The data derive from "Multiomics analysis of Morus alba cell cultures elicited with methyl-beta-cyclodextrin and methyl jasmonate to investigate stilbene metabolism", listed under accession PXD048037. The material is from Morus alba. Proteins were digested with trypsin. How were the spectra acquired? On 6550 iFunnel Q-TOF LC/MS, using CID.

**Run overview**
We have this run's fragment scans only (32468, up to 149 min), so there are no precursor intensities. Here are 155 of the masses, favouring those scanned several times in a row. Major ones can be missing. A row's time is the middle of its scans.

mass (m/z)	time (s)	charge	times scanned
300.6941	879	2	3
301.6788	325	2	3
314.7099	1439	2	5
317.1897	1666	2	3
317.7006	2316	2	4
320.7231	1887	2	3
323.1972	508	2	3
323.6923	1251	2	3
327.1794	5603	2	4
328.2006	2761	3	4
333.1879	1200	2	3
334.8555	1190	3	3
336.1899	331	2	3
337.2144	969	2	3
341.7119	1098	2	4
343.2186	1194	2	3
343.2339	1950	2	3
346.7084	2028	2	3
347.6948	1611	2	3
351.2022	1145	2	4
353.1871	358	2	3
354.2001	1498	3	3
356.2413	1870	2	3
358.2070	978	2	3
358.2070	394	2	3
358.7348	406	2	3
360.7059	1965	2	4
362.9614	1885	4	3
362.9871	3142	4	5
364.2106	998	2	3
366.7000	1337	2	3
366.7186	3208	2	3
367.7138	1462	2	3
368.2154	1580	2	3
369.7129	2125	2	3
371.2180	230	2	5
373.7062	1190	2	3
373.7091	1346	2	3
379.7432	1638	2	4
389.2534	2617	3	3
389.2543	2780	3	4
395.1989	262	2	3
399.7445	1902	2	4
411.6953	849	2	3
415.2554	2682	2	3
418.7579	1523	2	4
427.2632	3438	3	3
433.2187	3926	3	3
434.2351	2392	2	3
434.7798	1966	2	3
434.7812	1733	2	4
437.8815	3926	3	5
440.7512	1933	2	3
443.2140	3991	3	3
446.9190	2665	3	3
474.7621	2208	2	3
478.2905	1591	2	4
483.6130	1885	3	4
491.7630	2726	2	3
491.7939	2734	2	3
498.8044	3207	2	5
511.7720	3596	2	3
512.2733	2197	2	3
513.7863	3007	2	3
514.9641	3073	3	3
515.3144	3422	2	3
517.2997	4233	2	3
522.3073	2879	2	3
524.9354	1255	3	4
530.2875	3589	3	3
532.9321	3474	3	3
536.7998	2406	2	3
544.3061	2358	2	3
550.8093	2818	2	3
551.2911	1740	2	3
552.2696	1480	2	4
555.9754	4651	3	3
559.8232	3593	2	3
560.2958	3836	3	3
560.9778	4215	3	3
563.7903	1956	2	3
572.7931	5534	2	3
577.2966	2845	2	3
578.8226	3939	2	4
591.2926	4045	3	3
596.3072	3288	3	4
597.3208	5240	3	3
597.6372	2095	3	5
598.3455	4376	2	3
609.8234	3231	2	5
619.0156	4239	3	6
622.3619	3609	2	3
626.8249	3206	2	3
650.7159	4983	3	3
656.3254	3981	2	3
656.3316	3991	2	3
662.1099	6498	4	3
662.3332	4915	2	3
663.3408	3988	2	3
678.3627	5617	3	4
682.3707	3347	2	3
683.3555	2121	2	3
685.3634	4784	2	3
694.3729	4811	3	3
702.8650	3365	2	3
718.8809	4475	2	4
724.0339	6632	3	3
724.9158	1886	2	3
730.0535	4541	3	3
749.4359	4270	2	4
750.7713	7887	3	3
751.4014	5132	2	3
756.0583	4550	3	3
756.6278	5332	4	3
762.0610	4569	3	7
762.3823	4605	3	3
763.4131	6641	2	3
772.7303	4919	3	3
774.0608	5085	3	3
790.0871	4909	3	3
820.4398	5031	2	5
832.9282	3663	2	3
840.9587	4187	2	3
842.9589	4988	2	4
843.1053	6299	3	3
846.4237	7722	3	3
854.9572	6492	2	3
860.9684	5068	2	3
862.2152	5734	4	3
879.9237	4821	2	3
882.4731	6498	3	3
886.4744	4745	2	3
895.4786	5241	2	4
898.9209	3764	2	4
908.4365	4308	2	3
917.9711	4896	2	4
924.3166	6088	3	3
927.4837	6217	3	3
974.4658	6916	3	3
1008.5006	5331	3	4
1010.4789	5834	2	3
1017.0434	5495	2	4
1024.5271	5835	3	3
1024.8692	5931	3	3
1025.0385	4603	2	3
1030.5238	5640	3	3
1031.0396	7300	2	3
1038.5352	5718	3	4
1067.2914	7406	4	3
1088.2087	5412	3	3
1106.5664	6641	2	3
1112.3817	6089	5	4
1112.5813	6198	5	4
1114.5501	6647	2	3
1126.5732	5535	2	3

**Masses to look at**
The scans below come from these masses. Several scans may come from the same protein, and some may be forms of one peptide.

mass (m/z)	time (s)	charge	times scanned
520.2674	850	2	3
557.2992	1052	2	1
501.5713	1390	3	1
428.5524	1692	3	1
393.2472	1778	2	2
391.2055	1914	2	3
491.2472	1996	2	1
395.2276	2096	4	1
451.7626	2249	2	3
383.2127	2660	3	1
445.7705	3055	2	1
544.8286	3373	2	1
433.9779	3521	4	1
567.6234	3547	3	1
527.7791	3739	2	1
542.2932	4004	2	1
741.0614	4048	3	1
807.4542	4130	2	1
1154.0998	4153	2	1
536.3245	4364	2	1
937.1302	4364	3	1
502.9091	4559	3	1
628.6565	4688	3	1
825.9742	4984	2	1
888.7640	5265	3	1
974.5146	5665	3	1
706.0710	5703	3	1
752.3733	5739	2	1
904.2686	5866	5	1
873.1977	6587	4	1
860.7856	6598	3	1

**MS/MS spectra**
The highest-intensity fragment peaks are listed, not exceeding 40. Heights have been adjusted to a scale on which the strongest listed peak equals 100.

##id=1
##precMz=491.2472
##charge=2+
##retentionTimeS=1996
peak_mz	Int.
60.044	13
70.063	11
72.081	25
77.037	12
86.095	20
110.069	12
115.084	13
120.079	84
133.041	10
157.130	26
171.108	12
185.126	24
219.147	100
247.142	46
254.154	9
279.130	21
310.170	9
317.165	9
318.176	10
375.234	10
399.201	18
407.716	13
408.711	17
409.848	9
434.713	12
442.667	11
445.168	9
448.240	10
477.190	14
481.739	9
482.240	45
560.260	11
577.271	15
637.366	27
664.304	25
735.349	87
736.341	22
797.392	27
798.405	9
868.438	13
What each peak is:
immonium S	60.044
immonium V	72.081
immonium L/I	86.095
immonium F	120.079
immonium C(cam)	133.041
a2	219.147
b2	247.142
b3	318.176
y7-H2O 2+	408.711
y3	448.240
prec-H2O 2+	482.240
y4-NH3	560.260
y4	577.271
y5	664.304
y6	735.349
Suggested sequence: FVASELC[Carbamidomethyl]R
Conf.: 98%
Runners-up: none found
Source protein: Sex determination protein tasselseed-2 (L484_008695, W9RB79, Morus notabilis)

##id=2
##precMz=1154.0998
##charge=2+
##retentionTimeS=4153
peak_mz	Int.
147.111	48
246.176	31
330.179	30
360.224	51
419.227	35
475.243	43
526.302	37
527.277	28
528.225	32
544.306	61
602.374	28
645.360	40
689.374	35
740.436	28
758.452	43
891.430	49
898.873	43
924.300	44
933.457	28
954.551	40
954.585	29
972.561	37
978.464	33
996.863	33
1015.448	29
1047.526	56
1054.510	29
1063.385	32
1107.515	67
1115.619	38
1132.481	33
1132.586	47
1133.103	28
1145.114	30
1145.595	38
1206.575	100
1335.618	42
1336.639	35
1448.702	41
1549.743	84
What each peak is:
y1	147.111
y2	246.176
y3	360.224
y4	475.243
b5-H2O	526.302
b5-NH3	527.277
b5	544.306
b6	645.360
y6	689.374
b7-H2O	740.436
b7	758.452
y8	891.430
b9-H2O	954.551
b9	972.561
y9	978.464
y10	1107.515
prec-H2O 2+	1145.114
prec-NH3 2+	1145.595
y11	1206.575
y12	1335.618
y13	1448.702
y14	1549.743
Suggested sequence: TLTGK[Carbamyl]TITLEVESSDTIDNVK
Conf.: 85%
Runners-up: something unlisted (confidence 15%)
Source protein: Ubiquitin-40S ribosomal protein S27a (L484_024415, W9SLL1, Morus notabilis)

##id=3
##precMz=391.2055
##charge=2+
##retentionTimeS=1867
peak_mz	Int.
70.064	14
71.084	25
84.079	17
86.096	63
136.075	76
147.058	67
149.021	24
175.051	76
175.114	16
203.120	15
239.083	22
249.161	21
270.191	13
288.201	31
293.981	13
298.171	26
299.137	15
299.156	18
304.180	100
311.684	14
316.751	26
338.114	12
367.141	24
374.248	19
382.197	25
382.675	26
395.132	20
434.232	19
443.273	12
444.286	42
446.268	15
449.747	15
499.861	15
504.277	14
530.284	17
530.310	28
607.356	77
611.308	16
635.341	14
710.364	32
What each peak is:
immonium L/I	86.096
immonium Y	136.075
a2	147.058
b2	175.051
y1	175.114
y2-H2O	270.191
y2	288.201
y5 2+	304.180
b3	338.114
a4	367.141
prec-H2O 2+	382.197
b4	395.132
y4	444.286
y5	607.356
y6	710.364
Suggested sequence: ACYGVLR
Conf.: 90%
Runners-up: none found
Source protein: 40S ribosomal protein S3-3 (L484_027355, W9QJX2, Morus notabilis)

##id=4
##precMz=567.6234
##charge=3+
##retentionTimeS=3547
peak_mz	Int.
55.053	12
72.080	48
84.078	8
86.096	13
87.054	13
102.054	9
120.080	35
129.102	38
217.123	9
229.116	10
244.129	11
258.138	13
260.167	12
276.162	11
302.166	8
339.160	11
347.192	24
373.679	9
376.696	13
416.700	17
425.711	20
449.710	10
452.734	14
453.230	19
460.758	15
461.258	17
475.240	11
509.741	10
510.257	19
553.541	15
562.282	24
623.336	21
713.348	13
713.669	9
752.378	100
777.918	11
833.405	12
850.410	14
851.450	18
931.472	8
What each peak is:
immonium V	72.080
immonium L/I	86.096
immonium N	87.054
immonium E	102.054
immonium F	120.080
y1-H2O	129.102
internal VE	229.116
y3	347.192
b6-NH3 2+	373.679
y6 2+	376.696
b7-H2O 2+	416.700
b7 2+	425.711
b8 2+	475.240
y4	510.257
y5	623.336
b12 2+	713.348
y6	752.378
b7	850.410
y7	851.450
b8-H2O	931.472
Suggested sequence: FKFPENSVELYAEK
Conf.: 90%
Runners-up: none found
Source protein: 40S ribosomal protein S3-3 (L484_027355, W9QJX2, Morus notabilis)

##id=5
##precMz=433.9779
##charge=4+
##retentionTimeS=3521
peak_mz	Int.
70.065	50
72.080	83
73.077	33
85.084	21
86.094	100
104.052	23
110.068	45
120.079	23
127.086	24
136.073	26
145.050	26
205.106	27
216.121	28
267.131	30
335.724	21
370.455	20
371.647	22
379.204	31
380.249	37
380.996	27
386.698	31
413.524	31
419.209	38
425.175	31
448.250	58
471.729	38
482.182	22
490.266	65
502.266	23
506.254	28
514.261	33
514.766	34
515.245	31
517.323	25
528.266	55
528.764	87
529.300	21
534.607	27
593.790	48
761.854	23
What each peak is:
immonium P	70.065
immonium V	72.080
immonium L/I	86.094
immonium M	104.052
immonium F	120.079
y4-NH3 2+	216.121
y4	448.250
b8 2+	471.729
b9 2+	528.266
b10 2+	593.790
Suggested sequence: LPDNLHHDIMVPFGK
Conf.: 90%
Runners-up: none found
Source protein: RNA polymerase II subunit 5-mediating-like protein (L484_010330, W9QYL8, Morus notabilis)

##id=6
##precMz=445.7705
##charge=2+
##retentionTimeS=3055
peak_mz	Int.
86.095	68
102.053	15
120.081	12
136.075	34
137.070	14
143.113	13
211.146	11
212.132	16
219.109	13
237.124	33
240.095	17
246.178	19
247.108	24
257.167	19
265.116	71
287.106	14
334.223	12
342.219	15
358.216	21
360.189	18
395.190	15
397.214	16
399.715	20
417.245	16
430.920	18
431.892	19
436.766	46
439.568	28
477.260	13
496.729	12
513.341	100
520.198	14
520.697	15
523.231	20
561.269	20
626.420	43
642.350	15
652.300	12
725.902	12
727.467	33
What each peak is:
immonium L/I	86.095
immonium Y	136.075
a2	237.124
y2	246.178
b2-H2O	247.108
b2	265.116
b3-H2O	360.189
prec-H2O 2+	436.766
y5	513.341
y6	626.420
y7	727.467
Suggested sequence: YTIPGIVK
Conf.: 98%
Runners-up: none found
Source protein: Sex determination protein tasselseed-2 (L484_008695, W9RB79, Morus notabilis)

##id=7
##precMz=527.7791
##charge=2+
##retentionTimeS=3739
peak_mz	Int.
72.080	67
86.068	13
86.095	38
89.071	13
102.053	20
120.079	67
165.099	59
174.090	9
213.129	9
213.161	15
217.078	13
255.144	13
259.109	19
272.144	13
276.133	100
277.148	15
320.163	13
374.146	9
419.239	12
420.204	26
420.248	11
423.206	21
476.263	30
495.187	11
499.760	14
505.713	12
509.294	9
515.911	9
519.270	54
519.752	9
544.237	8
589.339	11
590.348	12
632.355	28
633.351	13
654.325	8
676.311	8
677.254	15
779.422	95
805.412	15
What each peak is:
immonium V	72.080
immonium L/I	86.095
immonium F	120.079
internal IV	213.161
b2-NH3	259.109
b2	276.133
y3	420.204
b3	423.206
y4	519.270
y5	632.355
y6	779.422
Suggested sequence: FQFIVMNR
Conf.: 95%
Runners-up: none found
Source protein: mRNA-decapping enzyme-like protein (L484_019175, W9R4Y7, Morus notabilis)

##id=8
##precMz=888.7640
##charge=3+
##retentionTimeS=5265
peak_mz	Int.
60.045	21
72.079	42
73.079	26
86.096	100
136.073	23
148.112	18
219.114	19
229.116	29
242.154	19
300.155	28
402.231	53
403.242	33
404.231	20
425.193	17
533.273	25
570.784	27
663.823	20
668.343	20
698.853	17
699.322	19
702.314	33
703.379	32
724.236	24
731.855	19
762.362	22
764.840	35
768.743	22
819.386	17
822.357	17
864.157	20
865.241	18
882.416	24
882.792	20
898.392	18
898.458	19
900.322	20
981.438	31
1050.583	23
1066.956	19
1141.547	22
What each peak is:
immonium S	60.045
immonium V	72.079
immonium L/I	86.096
immonium Y	136.073
internal LAD	300.155
y4	402.231
y5	533.273
b11 2+	570.784
b13 2+	663.823
y7	703.379
b9	898.458
b19 2+	981.438
y10	1050.583
Suggested sequence: VAHASDAFVELADAC[Carbamidomethyl]GYALAVMPSAK
Conf.: 90%
Runners-up: none found
Source protein: pyruvate decarboxylase (L484_012030, W9QRW2, Morus notabilis)

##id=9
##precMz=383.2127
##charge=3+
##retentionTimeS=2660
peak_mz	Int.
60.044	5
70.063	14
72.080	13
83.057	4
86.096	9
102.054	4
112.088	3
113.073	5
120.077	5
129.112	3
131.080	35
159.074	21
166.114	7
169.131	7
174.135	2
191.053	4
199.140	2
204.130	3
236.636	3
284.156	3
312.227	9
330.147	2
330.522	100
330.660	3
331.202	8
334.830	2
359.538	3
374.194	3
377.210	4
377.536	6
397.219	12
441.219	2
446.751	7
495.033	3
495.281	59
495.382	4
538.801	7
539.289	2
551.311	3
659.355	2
What each peak is:
immonium S	60.044
immonium P	70.063
immonium V	72.080
immonium L/I	86.096
immonium R-NH3	112.088
immonium R	129.112
a2	131.080
b2	159.074
y2 2+	166.114
y8 3+	330.522
prec-H2O 3+	377.210
prec-NH3 3+	377.536
y6 2+	397.219
y7 2+	446.751
y8 2+	495.281
y9 2+	538.801
Suggested sequence: ASPVSFLDRR
Conf.: 99%
Runners-up: none found
Source protein: diaminopimelate epimerase (L484_008907, W9REY5, Morus notabilis)

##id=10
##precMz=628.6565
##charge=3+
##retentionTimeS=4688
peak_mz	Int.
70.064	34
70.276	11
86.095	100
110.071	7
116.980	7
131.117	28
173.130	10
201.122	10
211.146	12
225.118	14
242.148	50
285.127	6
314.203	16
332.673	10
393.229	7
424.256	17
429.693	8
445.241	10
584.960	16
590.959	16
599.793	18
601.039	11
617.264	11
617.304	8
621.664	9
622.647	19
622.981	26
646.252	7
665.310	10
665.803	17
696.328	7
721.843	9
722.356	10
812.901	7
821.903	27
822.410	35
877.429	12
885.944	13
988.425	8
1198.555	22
What each peak is:
immonium P	70.064
immonium L/I	86.095
immonium H	110.071
internal SI	201.122
b2-NH3	225.118
b2	242.148
internal SIL	314.203
b4-H2O	424.256
internal SILM	445.241
y15 3+	590.959
y10 2+	599.793
prec-H2O 3+	622.647
prec-NH3 3+	622.981
y11 2+	665.310
y12 2+	721.843
y14-H2O 2+	812.901
y14 2+	821.903
y14 2+ isotope	822.410
y15-NH3 2+	877.429
y15 2+	885.944
y8	988.425
y10	1198.555
Suggested sequence: LQSILMPLSEFDHPEK
Conf.: 90%
Runners-up: none found
Source protein: Ferritin (L484_006935, W9QDL9, Morus notabilis)

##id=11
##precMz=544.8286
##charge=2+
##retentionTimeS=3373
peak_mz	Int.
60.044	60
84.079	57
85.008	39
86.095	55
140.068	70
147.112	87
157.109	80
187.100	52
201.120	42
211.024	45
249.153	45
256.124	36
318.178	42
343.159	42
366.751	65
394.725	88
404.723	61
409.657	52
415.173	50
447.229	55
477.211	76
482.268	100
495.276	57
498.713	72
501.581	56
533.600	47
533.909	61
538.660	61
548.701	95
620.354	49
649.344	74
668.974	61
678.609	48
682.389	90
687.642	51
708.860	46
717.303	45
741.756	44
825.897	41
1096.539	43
What each peak is:
immonium L/I	86.095
y1	147.112
b4	482.268
b6	682.389
Suggested sequence: RLPDVTFLK
Conf.: 90%
Runners-up: none found
Source protein: Thioredoxin H-type (L484_026816, W9SDD7, Morus notabilis)

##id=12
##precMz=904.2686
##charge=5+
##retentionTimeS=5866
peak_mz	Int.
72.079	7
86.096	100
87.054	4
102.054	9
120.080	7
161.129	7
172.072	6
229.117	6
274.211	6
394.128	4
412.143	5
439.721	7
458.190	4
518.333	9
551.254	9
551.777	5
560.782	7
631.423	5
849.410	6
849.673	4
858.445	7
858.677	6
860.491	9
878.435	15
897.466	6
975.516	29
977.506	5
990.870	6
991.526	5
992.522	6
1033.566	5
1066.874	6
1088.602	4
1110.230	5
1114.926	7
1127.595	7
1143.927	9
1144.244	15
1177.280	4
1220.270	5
What each peak is: none
Suggested sequence: not identified

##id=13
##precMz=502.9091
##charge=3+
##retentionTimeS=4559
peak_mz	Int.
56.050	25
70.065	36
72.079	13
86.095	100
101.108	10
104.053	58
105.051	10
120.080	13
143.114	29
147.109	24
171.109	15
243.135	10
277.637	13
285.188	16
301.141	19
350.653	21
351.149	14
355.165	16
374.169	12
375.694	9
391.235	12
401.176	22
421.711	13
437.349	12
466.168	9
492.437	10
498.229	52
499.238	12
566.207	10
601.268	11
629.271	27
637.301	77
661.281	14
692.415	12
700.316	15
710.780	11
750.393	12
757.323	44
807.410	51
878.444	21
What each peak is:
immonium P	70.065
immonium L/I	86.095
immonium K	101.108
immonium M	104.053
b6 2+	350.653
y6 2+	375.694
y3	391.235
b3	401.176
b4	498.229
b5	629.271
y5	637.301
b6	700.316
y6	750.393
b7	757.323
y7	807.410
y8	878.444
Suggested sequence: ERDPMAGIMDLMK
Conf.: 99%
Runners-up: none found
Source protein: Calcyclin-binding protein (L484_021659, W9S6M3, Morus notabilis)

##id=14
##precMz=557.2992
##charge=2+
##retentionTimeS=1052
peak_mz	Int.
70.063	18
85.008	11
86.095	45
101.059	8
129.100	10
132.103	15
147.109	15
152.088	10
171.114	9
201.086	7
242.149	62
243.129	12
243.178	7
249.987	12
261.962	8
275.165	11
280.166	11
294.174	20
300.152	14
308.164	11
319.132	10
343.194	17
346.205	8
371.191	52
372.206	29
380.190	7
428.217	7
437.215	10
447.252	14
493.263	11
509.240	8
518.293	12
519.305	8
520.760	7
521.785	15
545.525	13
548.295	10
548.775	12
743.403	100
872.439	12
What each peak is:
immonium P	70.063
immonium L/I	86.095
internal GL	171.114
b3	242.149
a4	343.194
y3	346.205
b4	371.191
y7 2+	372.206
y8-NH3 2+	428.217
y4	447.252
y9 2+	493.263
y5	518.293
y10 2+	521.785
prec-H2O 2+	548.295
prec-NH3 2+	548.775
y7	743.403
y8	872.439
Suggested sequence: AGLEPQATAQK
Conf.: 99%
Runners-up: none found
Source protein: Protein phosphatase (L484_009052, W9RJ97, Morus notabilis)

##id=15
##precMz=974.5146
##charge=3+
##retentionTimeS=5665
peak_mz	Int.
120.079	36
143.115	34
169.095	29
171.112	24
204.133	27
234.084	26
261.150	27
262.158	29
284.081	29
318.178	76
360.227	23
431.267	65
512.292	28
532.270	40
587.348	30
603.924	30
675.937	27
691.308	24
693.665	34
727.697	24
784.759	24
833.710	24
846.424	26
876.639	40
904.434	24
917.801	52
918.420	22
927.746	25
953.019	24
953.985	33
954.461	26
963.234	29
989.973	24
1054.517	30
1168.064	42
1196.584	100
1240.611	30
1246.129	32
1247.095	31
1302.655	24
What each peak is:
immonium F	120.079
a2	143.115
b2	171.112
b3	318.178
internal VFL	360.227
b4	431.267
b6	587.348
y15 2+	846.424
y25 3+	917.801
y17 2+	953.985
y21 2+	1168.064
y22 2+	1196.584
y23 2+	1246.129
y24 2+	1302.655
Suggested sequence: AVFLVGDLAESQLENTDKDVAPFLSSR
Conf.: 90%
Runners-up: none found
Source protein: Nucleotide exchange factor Fes1 domain-containing protein (L484_004698, W9SXV0, Morus notabilis)

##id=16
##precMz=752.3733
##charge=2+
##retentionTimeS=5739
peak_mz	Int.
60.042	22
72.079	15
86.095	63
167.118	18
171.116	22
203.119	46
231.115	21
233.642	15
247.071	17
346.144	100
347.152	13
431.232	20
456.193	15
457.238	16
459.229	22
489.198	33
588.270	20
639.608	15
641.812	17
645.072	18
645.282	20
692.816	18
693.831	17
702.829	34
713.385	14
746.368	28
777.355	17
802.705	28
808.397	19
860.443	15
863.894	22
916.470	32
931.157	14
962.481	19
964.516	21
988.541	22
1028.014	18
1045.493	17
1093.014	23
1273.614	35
What each peak is:
immonium V	72.079
immonium L/I	86.095
a2	203.119
b2	231.115
internal MD	247.071
b3	346.144
a4	431.232
b4	459.229
internal MDLE	489.198
b5	588.270
b6	645.282
y11-H2O 2+	693.831
y11 2+	702.829
y7	916.470
y8	1045.493
y10	1273.614
Suggested sequence: VMDLEGFFNYIR
Conf.: 99%
Runners-up: none found
Source protein: Putative methyltransferase (L484_005230, W9R8K0, Morus notabilis)

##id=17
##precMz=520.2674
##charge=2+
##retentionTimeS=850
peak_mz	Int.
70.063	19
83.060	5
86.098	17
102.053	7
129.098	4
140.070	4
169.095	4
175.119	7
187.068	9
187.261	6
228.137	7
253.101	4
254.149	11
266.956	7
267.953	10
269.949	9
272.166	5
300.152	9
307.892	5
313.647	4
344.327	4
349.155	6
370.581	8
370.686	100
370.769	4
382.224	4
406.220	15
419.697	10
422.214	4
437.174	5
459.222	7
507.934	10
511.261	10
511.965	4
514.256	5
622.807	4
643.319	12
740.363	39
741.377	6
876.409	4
What each peak is:
immonium P	70.063
immonium L/I	86.098
a1	102.053
y1	175.119
b2	187.068
a3	272.166
b3	300.152
y5-NH3 2+	313.647
y6 2+	370.686
prec-H2O 2+	511.261
y5	643.319
y6	740.363
Suggested sequence: EGIPPDQQR
Conf.: 75%
Runners-up: something unlisted (confidence 25%)
Source protein: Ubiquitin-40S ribosomal protein S27a (L484_024415, W9SLL1, Morus notabilis), if the peptide is right

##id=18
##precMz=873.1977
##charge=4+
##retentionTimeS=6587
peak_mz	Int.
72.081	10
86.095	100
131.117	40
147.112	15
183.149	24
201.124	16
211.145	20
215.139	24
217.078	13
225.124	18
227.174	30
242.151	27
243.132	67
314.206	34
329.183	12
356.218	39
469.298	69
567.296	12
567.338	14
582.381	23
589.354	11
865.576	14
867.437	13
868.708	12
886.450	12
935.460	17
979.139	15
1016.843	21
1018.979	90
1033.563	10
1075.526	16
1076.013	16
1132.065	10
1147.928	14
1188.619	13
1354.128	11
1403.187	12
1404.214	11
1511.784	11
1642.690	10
What each peak is:
immonium L/I	86.095
y1	147.112
b2-NH3	225.124
b2	242.151
internal SIL	314.206
b3	329.183
y5	589.354
prec-NH3 4+	868.708
y9	1033.563
b13	1511.784
Suggested sequence: LQSILMPLSEFDHPEKGDALYAMELALSLEK isolated at M+1
Conf.: 60%
Runners-up: something unlisted (confidence 40%)
Source protein: Ferritin (L484_006935, W9QDL9, Morus notabilis), if the peptide is right

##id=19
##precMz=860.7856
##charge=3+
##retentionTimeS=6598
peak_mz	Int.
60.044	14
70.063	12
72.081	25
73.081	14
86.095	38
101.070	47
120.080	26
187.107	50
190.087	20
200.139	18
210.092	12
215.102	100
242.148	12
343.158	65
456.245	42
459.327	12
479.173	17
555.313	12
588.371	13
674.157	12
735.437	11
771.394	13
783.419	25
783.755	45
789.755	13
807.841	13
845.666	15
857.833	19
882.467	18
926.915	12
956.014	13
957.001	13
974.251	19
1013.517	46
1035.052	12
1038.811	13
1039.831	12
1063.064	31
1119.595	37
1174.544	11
What each peak is:
immonium S	60.044
immonium V	72.081
immonium L/I	86.095
immonium Q	101.070
immonium F	120.080
a2	187.107
b2	215.102
internal QL	242.148
b3	343.158
b4	456.245
y4	459.327
b5	555.313
y5	588.371
y15 2+	882.467
y16 2+	956.014
y17 2+	1013.517
y18 2+	1063.064
y19 2+	1119.595
Suggested sequence: DVQLVDFIESEFLTEQVEAIKK
Conf.: 90%
Runners-up: none found
Source protein: Ferritin (L484_006935, W9QDL9, Morus notabilis)

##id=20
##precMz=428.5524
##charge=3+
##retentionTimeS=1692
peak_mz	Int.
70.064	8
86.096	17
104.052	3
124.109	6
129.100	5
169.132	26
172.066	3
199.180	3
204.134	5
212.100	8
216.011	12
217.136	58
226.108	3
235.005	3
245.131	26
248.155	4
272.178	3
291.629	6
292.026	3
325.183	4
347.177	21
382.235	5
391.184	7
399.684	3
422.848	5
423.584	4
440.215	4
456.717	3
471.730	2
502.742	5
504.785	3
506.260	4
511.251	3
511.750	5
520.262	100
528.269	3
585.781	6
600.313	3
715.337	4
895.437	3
What each peak is:
immonium P	70.064
immonium L/I	86.096
immonium M	104.052
a2	217.136
b2	245.131
y9 3+	347.177
internal PNLD	440.215
y8 2+	471.730
y9-H2O 2+	511.251
y9-NH3 2+	511.750
y9 2+	520.262
y10 2+	585.781
y5	600.313
y6	715.337
Suggested sequence: LMPNLDQHSTK
Conf.: 99%
Runners-up: none found
Source protein: mRNA-decapping enzyme-like protein (L484_019175, W9R4Y7, Morus notabilis)

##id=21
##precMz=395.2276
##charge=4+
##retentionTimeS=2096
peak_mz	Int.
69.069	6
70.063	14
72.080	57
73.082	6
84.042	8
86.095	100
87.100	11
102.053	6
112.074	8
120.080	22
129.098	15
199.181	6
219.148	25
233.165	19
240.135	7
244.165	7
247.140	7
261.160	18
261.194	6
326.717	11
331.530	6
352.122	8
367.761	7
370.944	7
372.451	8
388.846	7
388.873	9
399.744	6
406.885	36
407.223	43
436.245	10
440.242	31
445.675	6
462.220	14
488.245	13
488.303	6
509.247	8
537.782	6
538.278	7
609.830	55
What each peak is:
immonium P	70.063
immonium V	72.080
immonium V isotope	73.082
immonium L/I	86.095
immonium F	120.080
a2	233.165
y2	244.165
b2	261.160
y7 2+	399.744
y11 3+	406.885
y11 3+ isotope	407.223
y11 2+	609.830
Suggested sequence: IFVPEGHPLKSEPK
Conf.: 55%
Runners-up: something unlisted (confidence 45%)
Source protein: pyruvate decarboxylase (L484_012030, W9QRW2, Morus notabilis), if the peptide is right

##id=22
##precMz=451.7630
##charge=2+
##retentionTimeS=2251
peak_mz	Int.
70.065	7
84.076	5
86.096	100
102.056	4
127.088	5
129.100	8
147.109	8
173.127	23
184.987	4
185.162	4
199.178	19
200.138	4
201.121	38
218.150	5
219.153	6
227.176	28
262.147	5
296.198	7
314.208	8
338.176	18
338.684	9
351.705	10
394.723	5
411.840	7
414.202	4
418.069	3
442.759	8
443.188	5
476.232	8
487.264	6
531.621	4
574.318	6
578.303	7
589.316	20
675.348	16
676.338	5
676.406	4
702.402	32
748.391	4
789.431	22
What each peak is:
immonium L/I	86.096
a2	173.127
internal II-CO	199.178
y2-H2O	200.138
b2	201.121
y2	218.150
internal II	227.176
b3-H2O	296.198
b3	314.208
y6 2+	351.705
prec-H2O 2+	442.759
y4	476.232
y5	589.316
y6	702.402
y7	789.431
Suggested sequence: LSIIEEAK
Conf.: 99%
Runners-up: none found
Source protein: 40S ribosomal protein S4 (L484_006934, W9QN52, Morus notabilis)

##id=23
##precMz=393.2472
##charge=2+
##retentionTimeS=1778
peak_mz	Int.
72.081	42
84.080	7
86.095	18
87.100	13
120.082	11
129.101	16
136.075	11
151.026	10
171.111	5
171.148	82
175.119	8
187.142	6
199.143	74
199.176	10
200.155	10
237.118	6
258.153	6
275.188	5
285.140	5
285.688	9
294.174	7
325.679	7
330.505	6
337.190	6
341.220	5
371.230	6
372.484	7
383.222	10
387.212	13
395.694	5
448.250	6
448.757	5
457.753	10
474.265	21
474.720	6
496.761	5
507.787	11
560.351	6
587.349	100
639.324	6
What each peak is:
immonium V	72.081
immonium L/I	86.095
a2	171.148
y1	175.119
b2	199.143
y5 2+	294.174
y4	474.265
y5	587.349
Suggested sequence: VVIAEVR
Conf.: 75%
Runners-up: something unlisted (confidence 25%)
Source protein: 4-hydroxyphenylpyruvate dioxygenase (L484_020945, W9QP32, Morus notabilis), if the peptide is right

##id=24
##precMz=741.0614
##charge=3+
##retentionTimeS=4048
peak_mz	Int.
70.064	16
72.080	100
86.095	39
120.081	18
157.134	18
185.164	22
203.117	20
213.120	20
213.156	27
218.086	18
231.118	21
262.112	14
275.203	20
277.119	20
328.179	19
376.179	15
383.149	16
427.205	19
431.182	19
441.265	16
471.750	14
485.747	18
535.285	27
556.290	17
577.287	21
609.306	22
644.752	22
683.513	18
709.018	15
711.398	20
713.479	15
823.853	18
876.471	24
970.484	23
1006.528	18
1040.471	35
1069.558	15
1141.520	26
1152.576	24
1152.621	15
What each peak is:
immonium P	70.064
immonium V	72.080
immonium L/I	86.095
immonium F	120.081
y2	275.203
b9-H2O 2+	427.205
b10 2+	485.747
b11 2+	535.285
y7	876.471
b10	970.484
b11	1069.558
y9	1152.576
Suggested sequence: GSDSRPLTGVVFEPFEEVKK
Conf.: 60%
Runners-up: something unlisted (confidence 40%)
Source protein: Ferritin (L484_006935, W9QDL9, Morus notabilis), if the peptide is right

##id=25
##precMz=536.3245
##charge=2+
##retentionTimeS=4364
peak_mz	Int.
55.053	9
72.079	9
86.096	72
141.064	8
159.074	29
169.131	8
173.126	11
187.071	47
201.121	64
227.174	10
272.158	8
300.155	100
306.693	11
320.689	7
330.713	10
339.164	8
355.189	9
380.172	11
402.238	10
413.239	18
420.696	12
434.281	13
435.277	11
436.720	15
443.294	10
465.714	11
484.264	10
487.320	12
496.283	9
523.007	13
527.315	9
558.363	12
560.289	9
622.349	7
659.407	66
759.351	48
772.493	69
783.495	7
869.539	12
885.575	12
What each peak is:
immonium L/I	86.096
a2	159.074
b2	187.071
internal LI	227.174
a3	272.158
b3	300.155
b4	413.239
y8-H2O 2+	434.281
y8 2+	443.294
y4	487.320
prec-H2O 2+	527.315
y5	558.363
y6	659.407
y7	772.493
y8	885.575
Suggested sequence: DALITALLNK
Conf.: 99%
Runners-up: none found
Source protein: Trihelix transcription factor GT-3b (L484_016407, W9RYU5, Morus notabilis)

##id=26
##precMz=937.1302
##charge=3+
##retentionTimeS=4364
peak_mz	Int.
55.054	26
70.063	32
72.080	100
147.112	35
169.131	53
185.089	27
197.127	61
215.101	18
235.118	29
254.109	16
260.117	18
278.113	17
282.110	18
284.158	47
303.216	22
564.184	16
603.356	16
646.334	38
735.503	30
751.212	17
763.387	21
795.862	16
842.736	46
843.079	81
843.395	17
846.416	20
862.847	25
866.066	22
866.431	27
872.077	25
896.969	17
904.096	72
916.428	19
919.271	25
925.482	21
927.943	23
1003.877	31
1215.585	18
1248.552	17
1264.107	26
What each peak is:
immonium P	70.063
immonium V	72.080
y1	147.112
a2	169.131
b2	197.127
b3	284.158
y5	603.356
y22 3+	842.736
y7	846.416
y24 3+	904.096
b9	925.482
y10	1248.552
Suggested sequence: VPSPPAVNYTTLSSFSWEQDNDKVK
Conf.: 90%
Runners-up: none found
Source protein: Calcyclin-binding protein (L484_021659, W9S6M3, Morus notabilis)

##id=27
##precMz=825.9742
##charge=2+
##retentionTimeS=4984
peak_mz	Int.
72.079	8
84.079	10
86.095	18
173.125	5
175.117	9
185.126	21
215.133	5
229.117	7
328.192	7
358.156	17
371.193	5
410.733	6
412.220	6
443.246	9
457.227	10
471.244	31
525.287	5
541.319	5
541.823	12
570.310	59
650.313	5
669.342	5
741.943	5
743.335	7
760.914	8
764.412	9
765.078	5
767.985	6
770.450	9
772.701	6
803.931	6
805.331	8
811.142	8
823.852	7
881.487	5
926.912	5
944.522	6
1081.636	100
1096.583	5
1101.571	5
What each peak is:
immonium V	72.079
immonium L/I	86.095
y1	175.117
internal IA	185.126
internal LD	229.117
b3	358.156
a4	443.246
b4	471.244
y10 2+	541.319
b5	570.310
y7	770.450
b8	881.487
y10	1081.636
Suggested sequence: ELDLVPTIPQVSIAR
Conf.: 90%
Runners-up: none found
Source protein: Ferritin (L484_006935, W9QDL9, Morus notabilis)

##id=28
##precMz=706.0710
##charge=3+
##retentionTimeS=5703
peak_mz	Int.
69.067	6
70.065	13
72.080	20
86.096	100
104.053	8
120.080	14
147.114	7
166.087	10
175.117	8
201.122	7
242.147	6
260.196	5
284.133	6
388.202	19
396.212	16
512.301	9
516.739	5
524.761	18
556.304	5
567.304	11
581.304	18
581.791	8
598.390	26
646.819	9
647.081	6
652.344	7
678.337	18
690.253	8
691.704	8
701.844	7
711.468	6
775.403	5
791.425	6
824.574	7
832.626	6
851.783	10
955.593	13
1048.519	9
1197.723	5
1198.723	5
What each peak is:
immonium P	70.065
immonium L/I	86.096
immonium M	104.053
y1	147.114
y2	260.196
b8 2+	396.212
b10 2+	524.761
b11 2+	581.304
y6	598.390
b12 2+	646.819
b7	678.337
y7	711.468
b8	791.425
y8	824.574
y9	955.593
b10	1048.519
y11	1197.723
y11 isotope	1198.723
Suggested sequence: HAGNNLAIQEIMILPIGAIK
Conf.: 99%
Runners-up: none found
Source protein: phosphopyruvate hydratase (L484_022084, W9SDX6, Morus notabilis)

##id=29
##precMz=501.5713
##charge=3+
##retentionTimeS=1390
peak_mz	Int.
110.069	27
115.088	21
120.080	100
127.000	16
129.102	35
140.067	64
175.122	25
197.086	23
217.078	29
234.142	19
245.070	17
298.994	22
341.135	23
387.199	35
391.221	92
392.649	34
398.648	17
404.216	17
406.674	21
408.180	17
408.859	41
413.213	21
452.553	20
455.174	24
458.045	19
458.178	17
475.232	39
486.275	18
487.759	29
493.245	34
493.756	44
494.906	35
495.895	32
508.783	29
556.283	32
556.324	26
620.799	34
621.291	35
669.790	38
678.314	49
What each peak is:
immonium H	110.069
immonium F	120.080
y1	175.122
b7 2+	458.178
y8 2+	487.759
prec-NH3 3+	495.895
y9 2+	556.283
y10 2+	620.799
y11 2+	678.314
Suggested sequence: FDEHDRDSVNLR
Conf.: 99%
Runners-up: none found
Source protein: RRM domain-containing protein (L484_011845, W9S9U8, Morus notabilis)

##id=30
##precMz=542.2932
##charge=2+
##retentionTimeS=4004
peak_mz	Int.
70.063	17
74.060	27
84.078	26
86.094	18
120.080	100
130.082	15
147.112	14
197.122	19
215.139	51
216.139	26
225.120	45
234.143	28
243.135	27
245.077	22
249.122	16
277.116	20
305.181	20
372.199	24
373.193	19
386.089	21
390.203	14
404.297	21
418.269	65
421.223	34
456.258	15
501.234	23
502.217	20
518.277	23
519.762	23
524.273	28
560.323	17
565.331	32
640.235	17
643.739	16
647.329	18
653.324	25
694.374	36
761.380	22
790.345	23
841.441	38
What each peak is:
immonium L/I	86.094
immonium F	120.080
y1	147.112
a2	215.139
b2-H2O	225.120
y2	234.143
b2	243.135
internal FE-CO	249.122
internal FE	277.116
y3	305.181
b3	390.203
y4	418.269
y7 2+	421.223
b4-H2O	501.234
y5	565.331
y6	694.374
b6-H2O	761.380
y7	841.441
Suggested sequence: ELFEFIASK
Conf.: 99%
Runners-up: none found
Source protein: Putative methyltransferase (L484_005230, W9R8K0, Morus notabilis)

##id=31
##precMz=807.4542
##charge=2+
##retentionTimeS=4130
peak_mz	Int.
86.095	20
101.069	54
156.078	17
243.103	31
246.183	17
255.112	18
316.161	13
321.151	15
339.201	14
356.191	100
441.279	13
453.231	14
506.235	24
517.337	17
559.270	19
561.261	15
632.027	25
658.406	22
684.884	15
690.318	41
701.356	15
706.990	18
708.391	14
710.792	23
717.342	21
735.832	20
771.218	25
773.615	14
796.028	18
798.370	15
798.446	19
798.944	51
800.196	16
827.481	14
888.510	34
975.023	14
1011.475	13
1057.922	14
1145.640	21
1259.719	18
What each peak is:
immonium L/I	86.095
immonium Q	101.069
y2	246.183
b3	356.191
y6	658.406
y13-H2O 2+	684.884
b7-H2O	708.391
prec-H2O 2+	798.446
prec-NH3 2+	798.944
y8	888.510
y11	1145.640
Suggested sequence: INQIGTVTEAIEVVK
Conf.: 90%
Runners-up: none found
Source protein: phosphopyruvate hydratase (L484_022084, W9SDX6, Morus notabilis)

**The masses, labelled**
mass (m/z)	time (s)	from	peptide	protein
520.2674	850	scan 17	EGIPPDQQR (uncertain)	Ubiquitin-40S ribosomal protein S27a (W9SLL1), if the peptide is right
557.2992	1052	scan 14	AGLEPQATAQK	Protein phosphatase (W9RJ97)
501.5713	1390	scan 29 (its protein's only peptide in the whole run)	FDEHDRDSVNLR	RRM domain-containing protein (W9S9U8) (rests on one peptide)
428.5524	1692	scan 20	LMPNLDQHSTK	mRNA-decapping enzyme-like protein (W9R4Y7)
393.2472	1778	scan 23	VVIAEVR (uncertain)	4-hydroxyphenylpyruvate dioxygenase (W9QP32), if the peptide is right
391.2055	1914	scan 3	ACYGVLR	40S ribosomal protein S3-3 (W9QJX2)
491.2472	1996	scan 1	FVASELC[Carbamidomethyl]R	Sex determination protein tasselseed-2 (W9RB79)
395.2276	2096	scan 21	IFVPEGHPLKSEPK (uncertain)	pyruvate decarboxylase (W9QRW2), if the peptide is right
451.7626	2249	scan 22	LSIIEEAK	40S ribosomal protein S4 (W9QN52)
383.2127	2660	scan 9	ASPVSFLDRR	diaminopimelate epimerase (W9REY5)
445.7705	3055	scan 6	YTIPGIVK	Sex determination protein tasselseed-2 (W9RB79)
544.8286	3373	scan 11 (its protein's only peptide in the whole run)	RLPDVTFLK	Thioredoxin H-type (W9SDD7) (rests on one peptide)
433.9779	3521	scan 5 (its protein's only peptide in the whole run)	LPDNLHHDIMVPFGK	RNA polymerase II subunit 5-mediating-like protein (W9QYL8) (rests on one peptide)
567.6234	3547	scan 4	FKFPENSVELYAEK	40S ribosomal protein S3-3 (W9QJX2)
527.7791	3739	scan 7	FQFIVMNR	mRNA-decapping enzyme-like protein (W9R4Y7)
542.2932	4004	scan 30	ELFEFIASK	Putative methyltransferase (W9R8K0)
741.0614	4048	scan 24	GSDSRPLTGVVFEPFEEVKK (uncertain)	Ferritin (W9QDL9), if the peptide is right
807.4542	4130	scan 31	INQIGTVTEAIEVVK	phosphopyruvate hydratase (W9SDX6)
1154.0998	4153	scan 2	TLTGK[Carbamyl]TITLEVESSDTIDNVK	Ubiquitin-40S ribosomal protein S27a (W9SLL1)
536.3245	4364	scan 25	DALITALLNK	Trihelix transcription factor GT-3b (W9RYU5)
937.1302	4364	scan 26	VPSPPAVNYTTLSSFSWEQDNDKVK	Calcyclin-binding protein (W9S6M3)
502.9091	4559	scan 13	ERDPMAGIMDLMK	Calcyclin-binding protein (W9S6M3)
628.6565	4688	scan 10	LQSILMPLSEFDHPEK	Ferritin (W9QDL9)
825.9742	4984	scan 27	ELDLVPTIPQVSIAR	Ferritin (W9QDL9)
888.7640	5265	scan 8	VAHASDAFVELADAC[Carbamidomethyl]GYALAVMPSAK	pyruvate decarboxylase (W9QRW2)
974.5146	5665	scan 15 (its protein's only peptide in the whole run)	AVFLVGDLAESQLENTDKDVAPFLSSR	Nucleotide exchange factor Fes1 domain-containing protein (W9SXV0) (rests on one peptide)
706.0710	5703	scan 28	HAGNNLAIQEIMILPIGAIK	phosphopyruvate hydratase (W9SDX6)
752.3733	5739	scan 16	VMDLEGFFNYIR	Putative methyltransferase (W9R8K0)
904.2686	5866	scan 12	not assigned	-
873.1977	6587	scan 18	LQSILMPLSEFDHPEKGDALYAMELALSLEK isolated at M+1 (uncertain)	Ferritin (W9QDL9), if the peptide is right
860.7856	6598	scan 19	DVQLVDFIESEFLTEQVEAIKK	Ferritin (W9QDL9)

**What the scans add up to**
- Scans 1 and 6: 2 peptides of Sex determination protein tasselseed-2 (L484_008695, W9RB79, Morus notabilis). These scans cover residues 176-191 of its 288 residues.
- Scans 3 and 4: 2 peptides of 40S ribosomal protein S3-3 (L484_027355, W9QJX2, Morus notabilis). These scans cover residues 160-173 and 201-207 of its 323 residues.
- Scans 7 and 20: 2 peptides of mRNA-decapping enzyme-like protein (L484_019175, W9R4Y7, Morus notabilis). These scans cover residues 7-17 and 73-80 of its 375 residues.
- Scans 10, 19 and 27: 3 peptides of Ferritin (L484_006935, W9QDL9, Morus notabilis). These scans cover residues 71-85, 158-173 and 206-227 of its 263 residues. Scans 18 and 24 may belong here too.
- Scans 13 and 26: 2 peptides of Calcyclin-binding protein (L484_021659, W9S6M3, Morus notabilis). These scans cover residues 59-83 and 171-183 of its 217 residues.
- Scans 16 and 30: 2 peptides of Putative methyltransferase (L484_005230, W9R8K0, Morus notabilis). These scans cover residues 22-30 and 200-211 of its 267 residues.
- Scans 28 and 31: 2 peptides of phosphopyruvate hydratase (L484_022084, W9SDX6, Morus notabilis). These scans cover residues 200-219 and 392-406 of its 478 residues.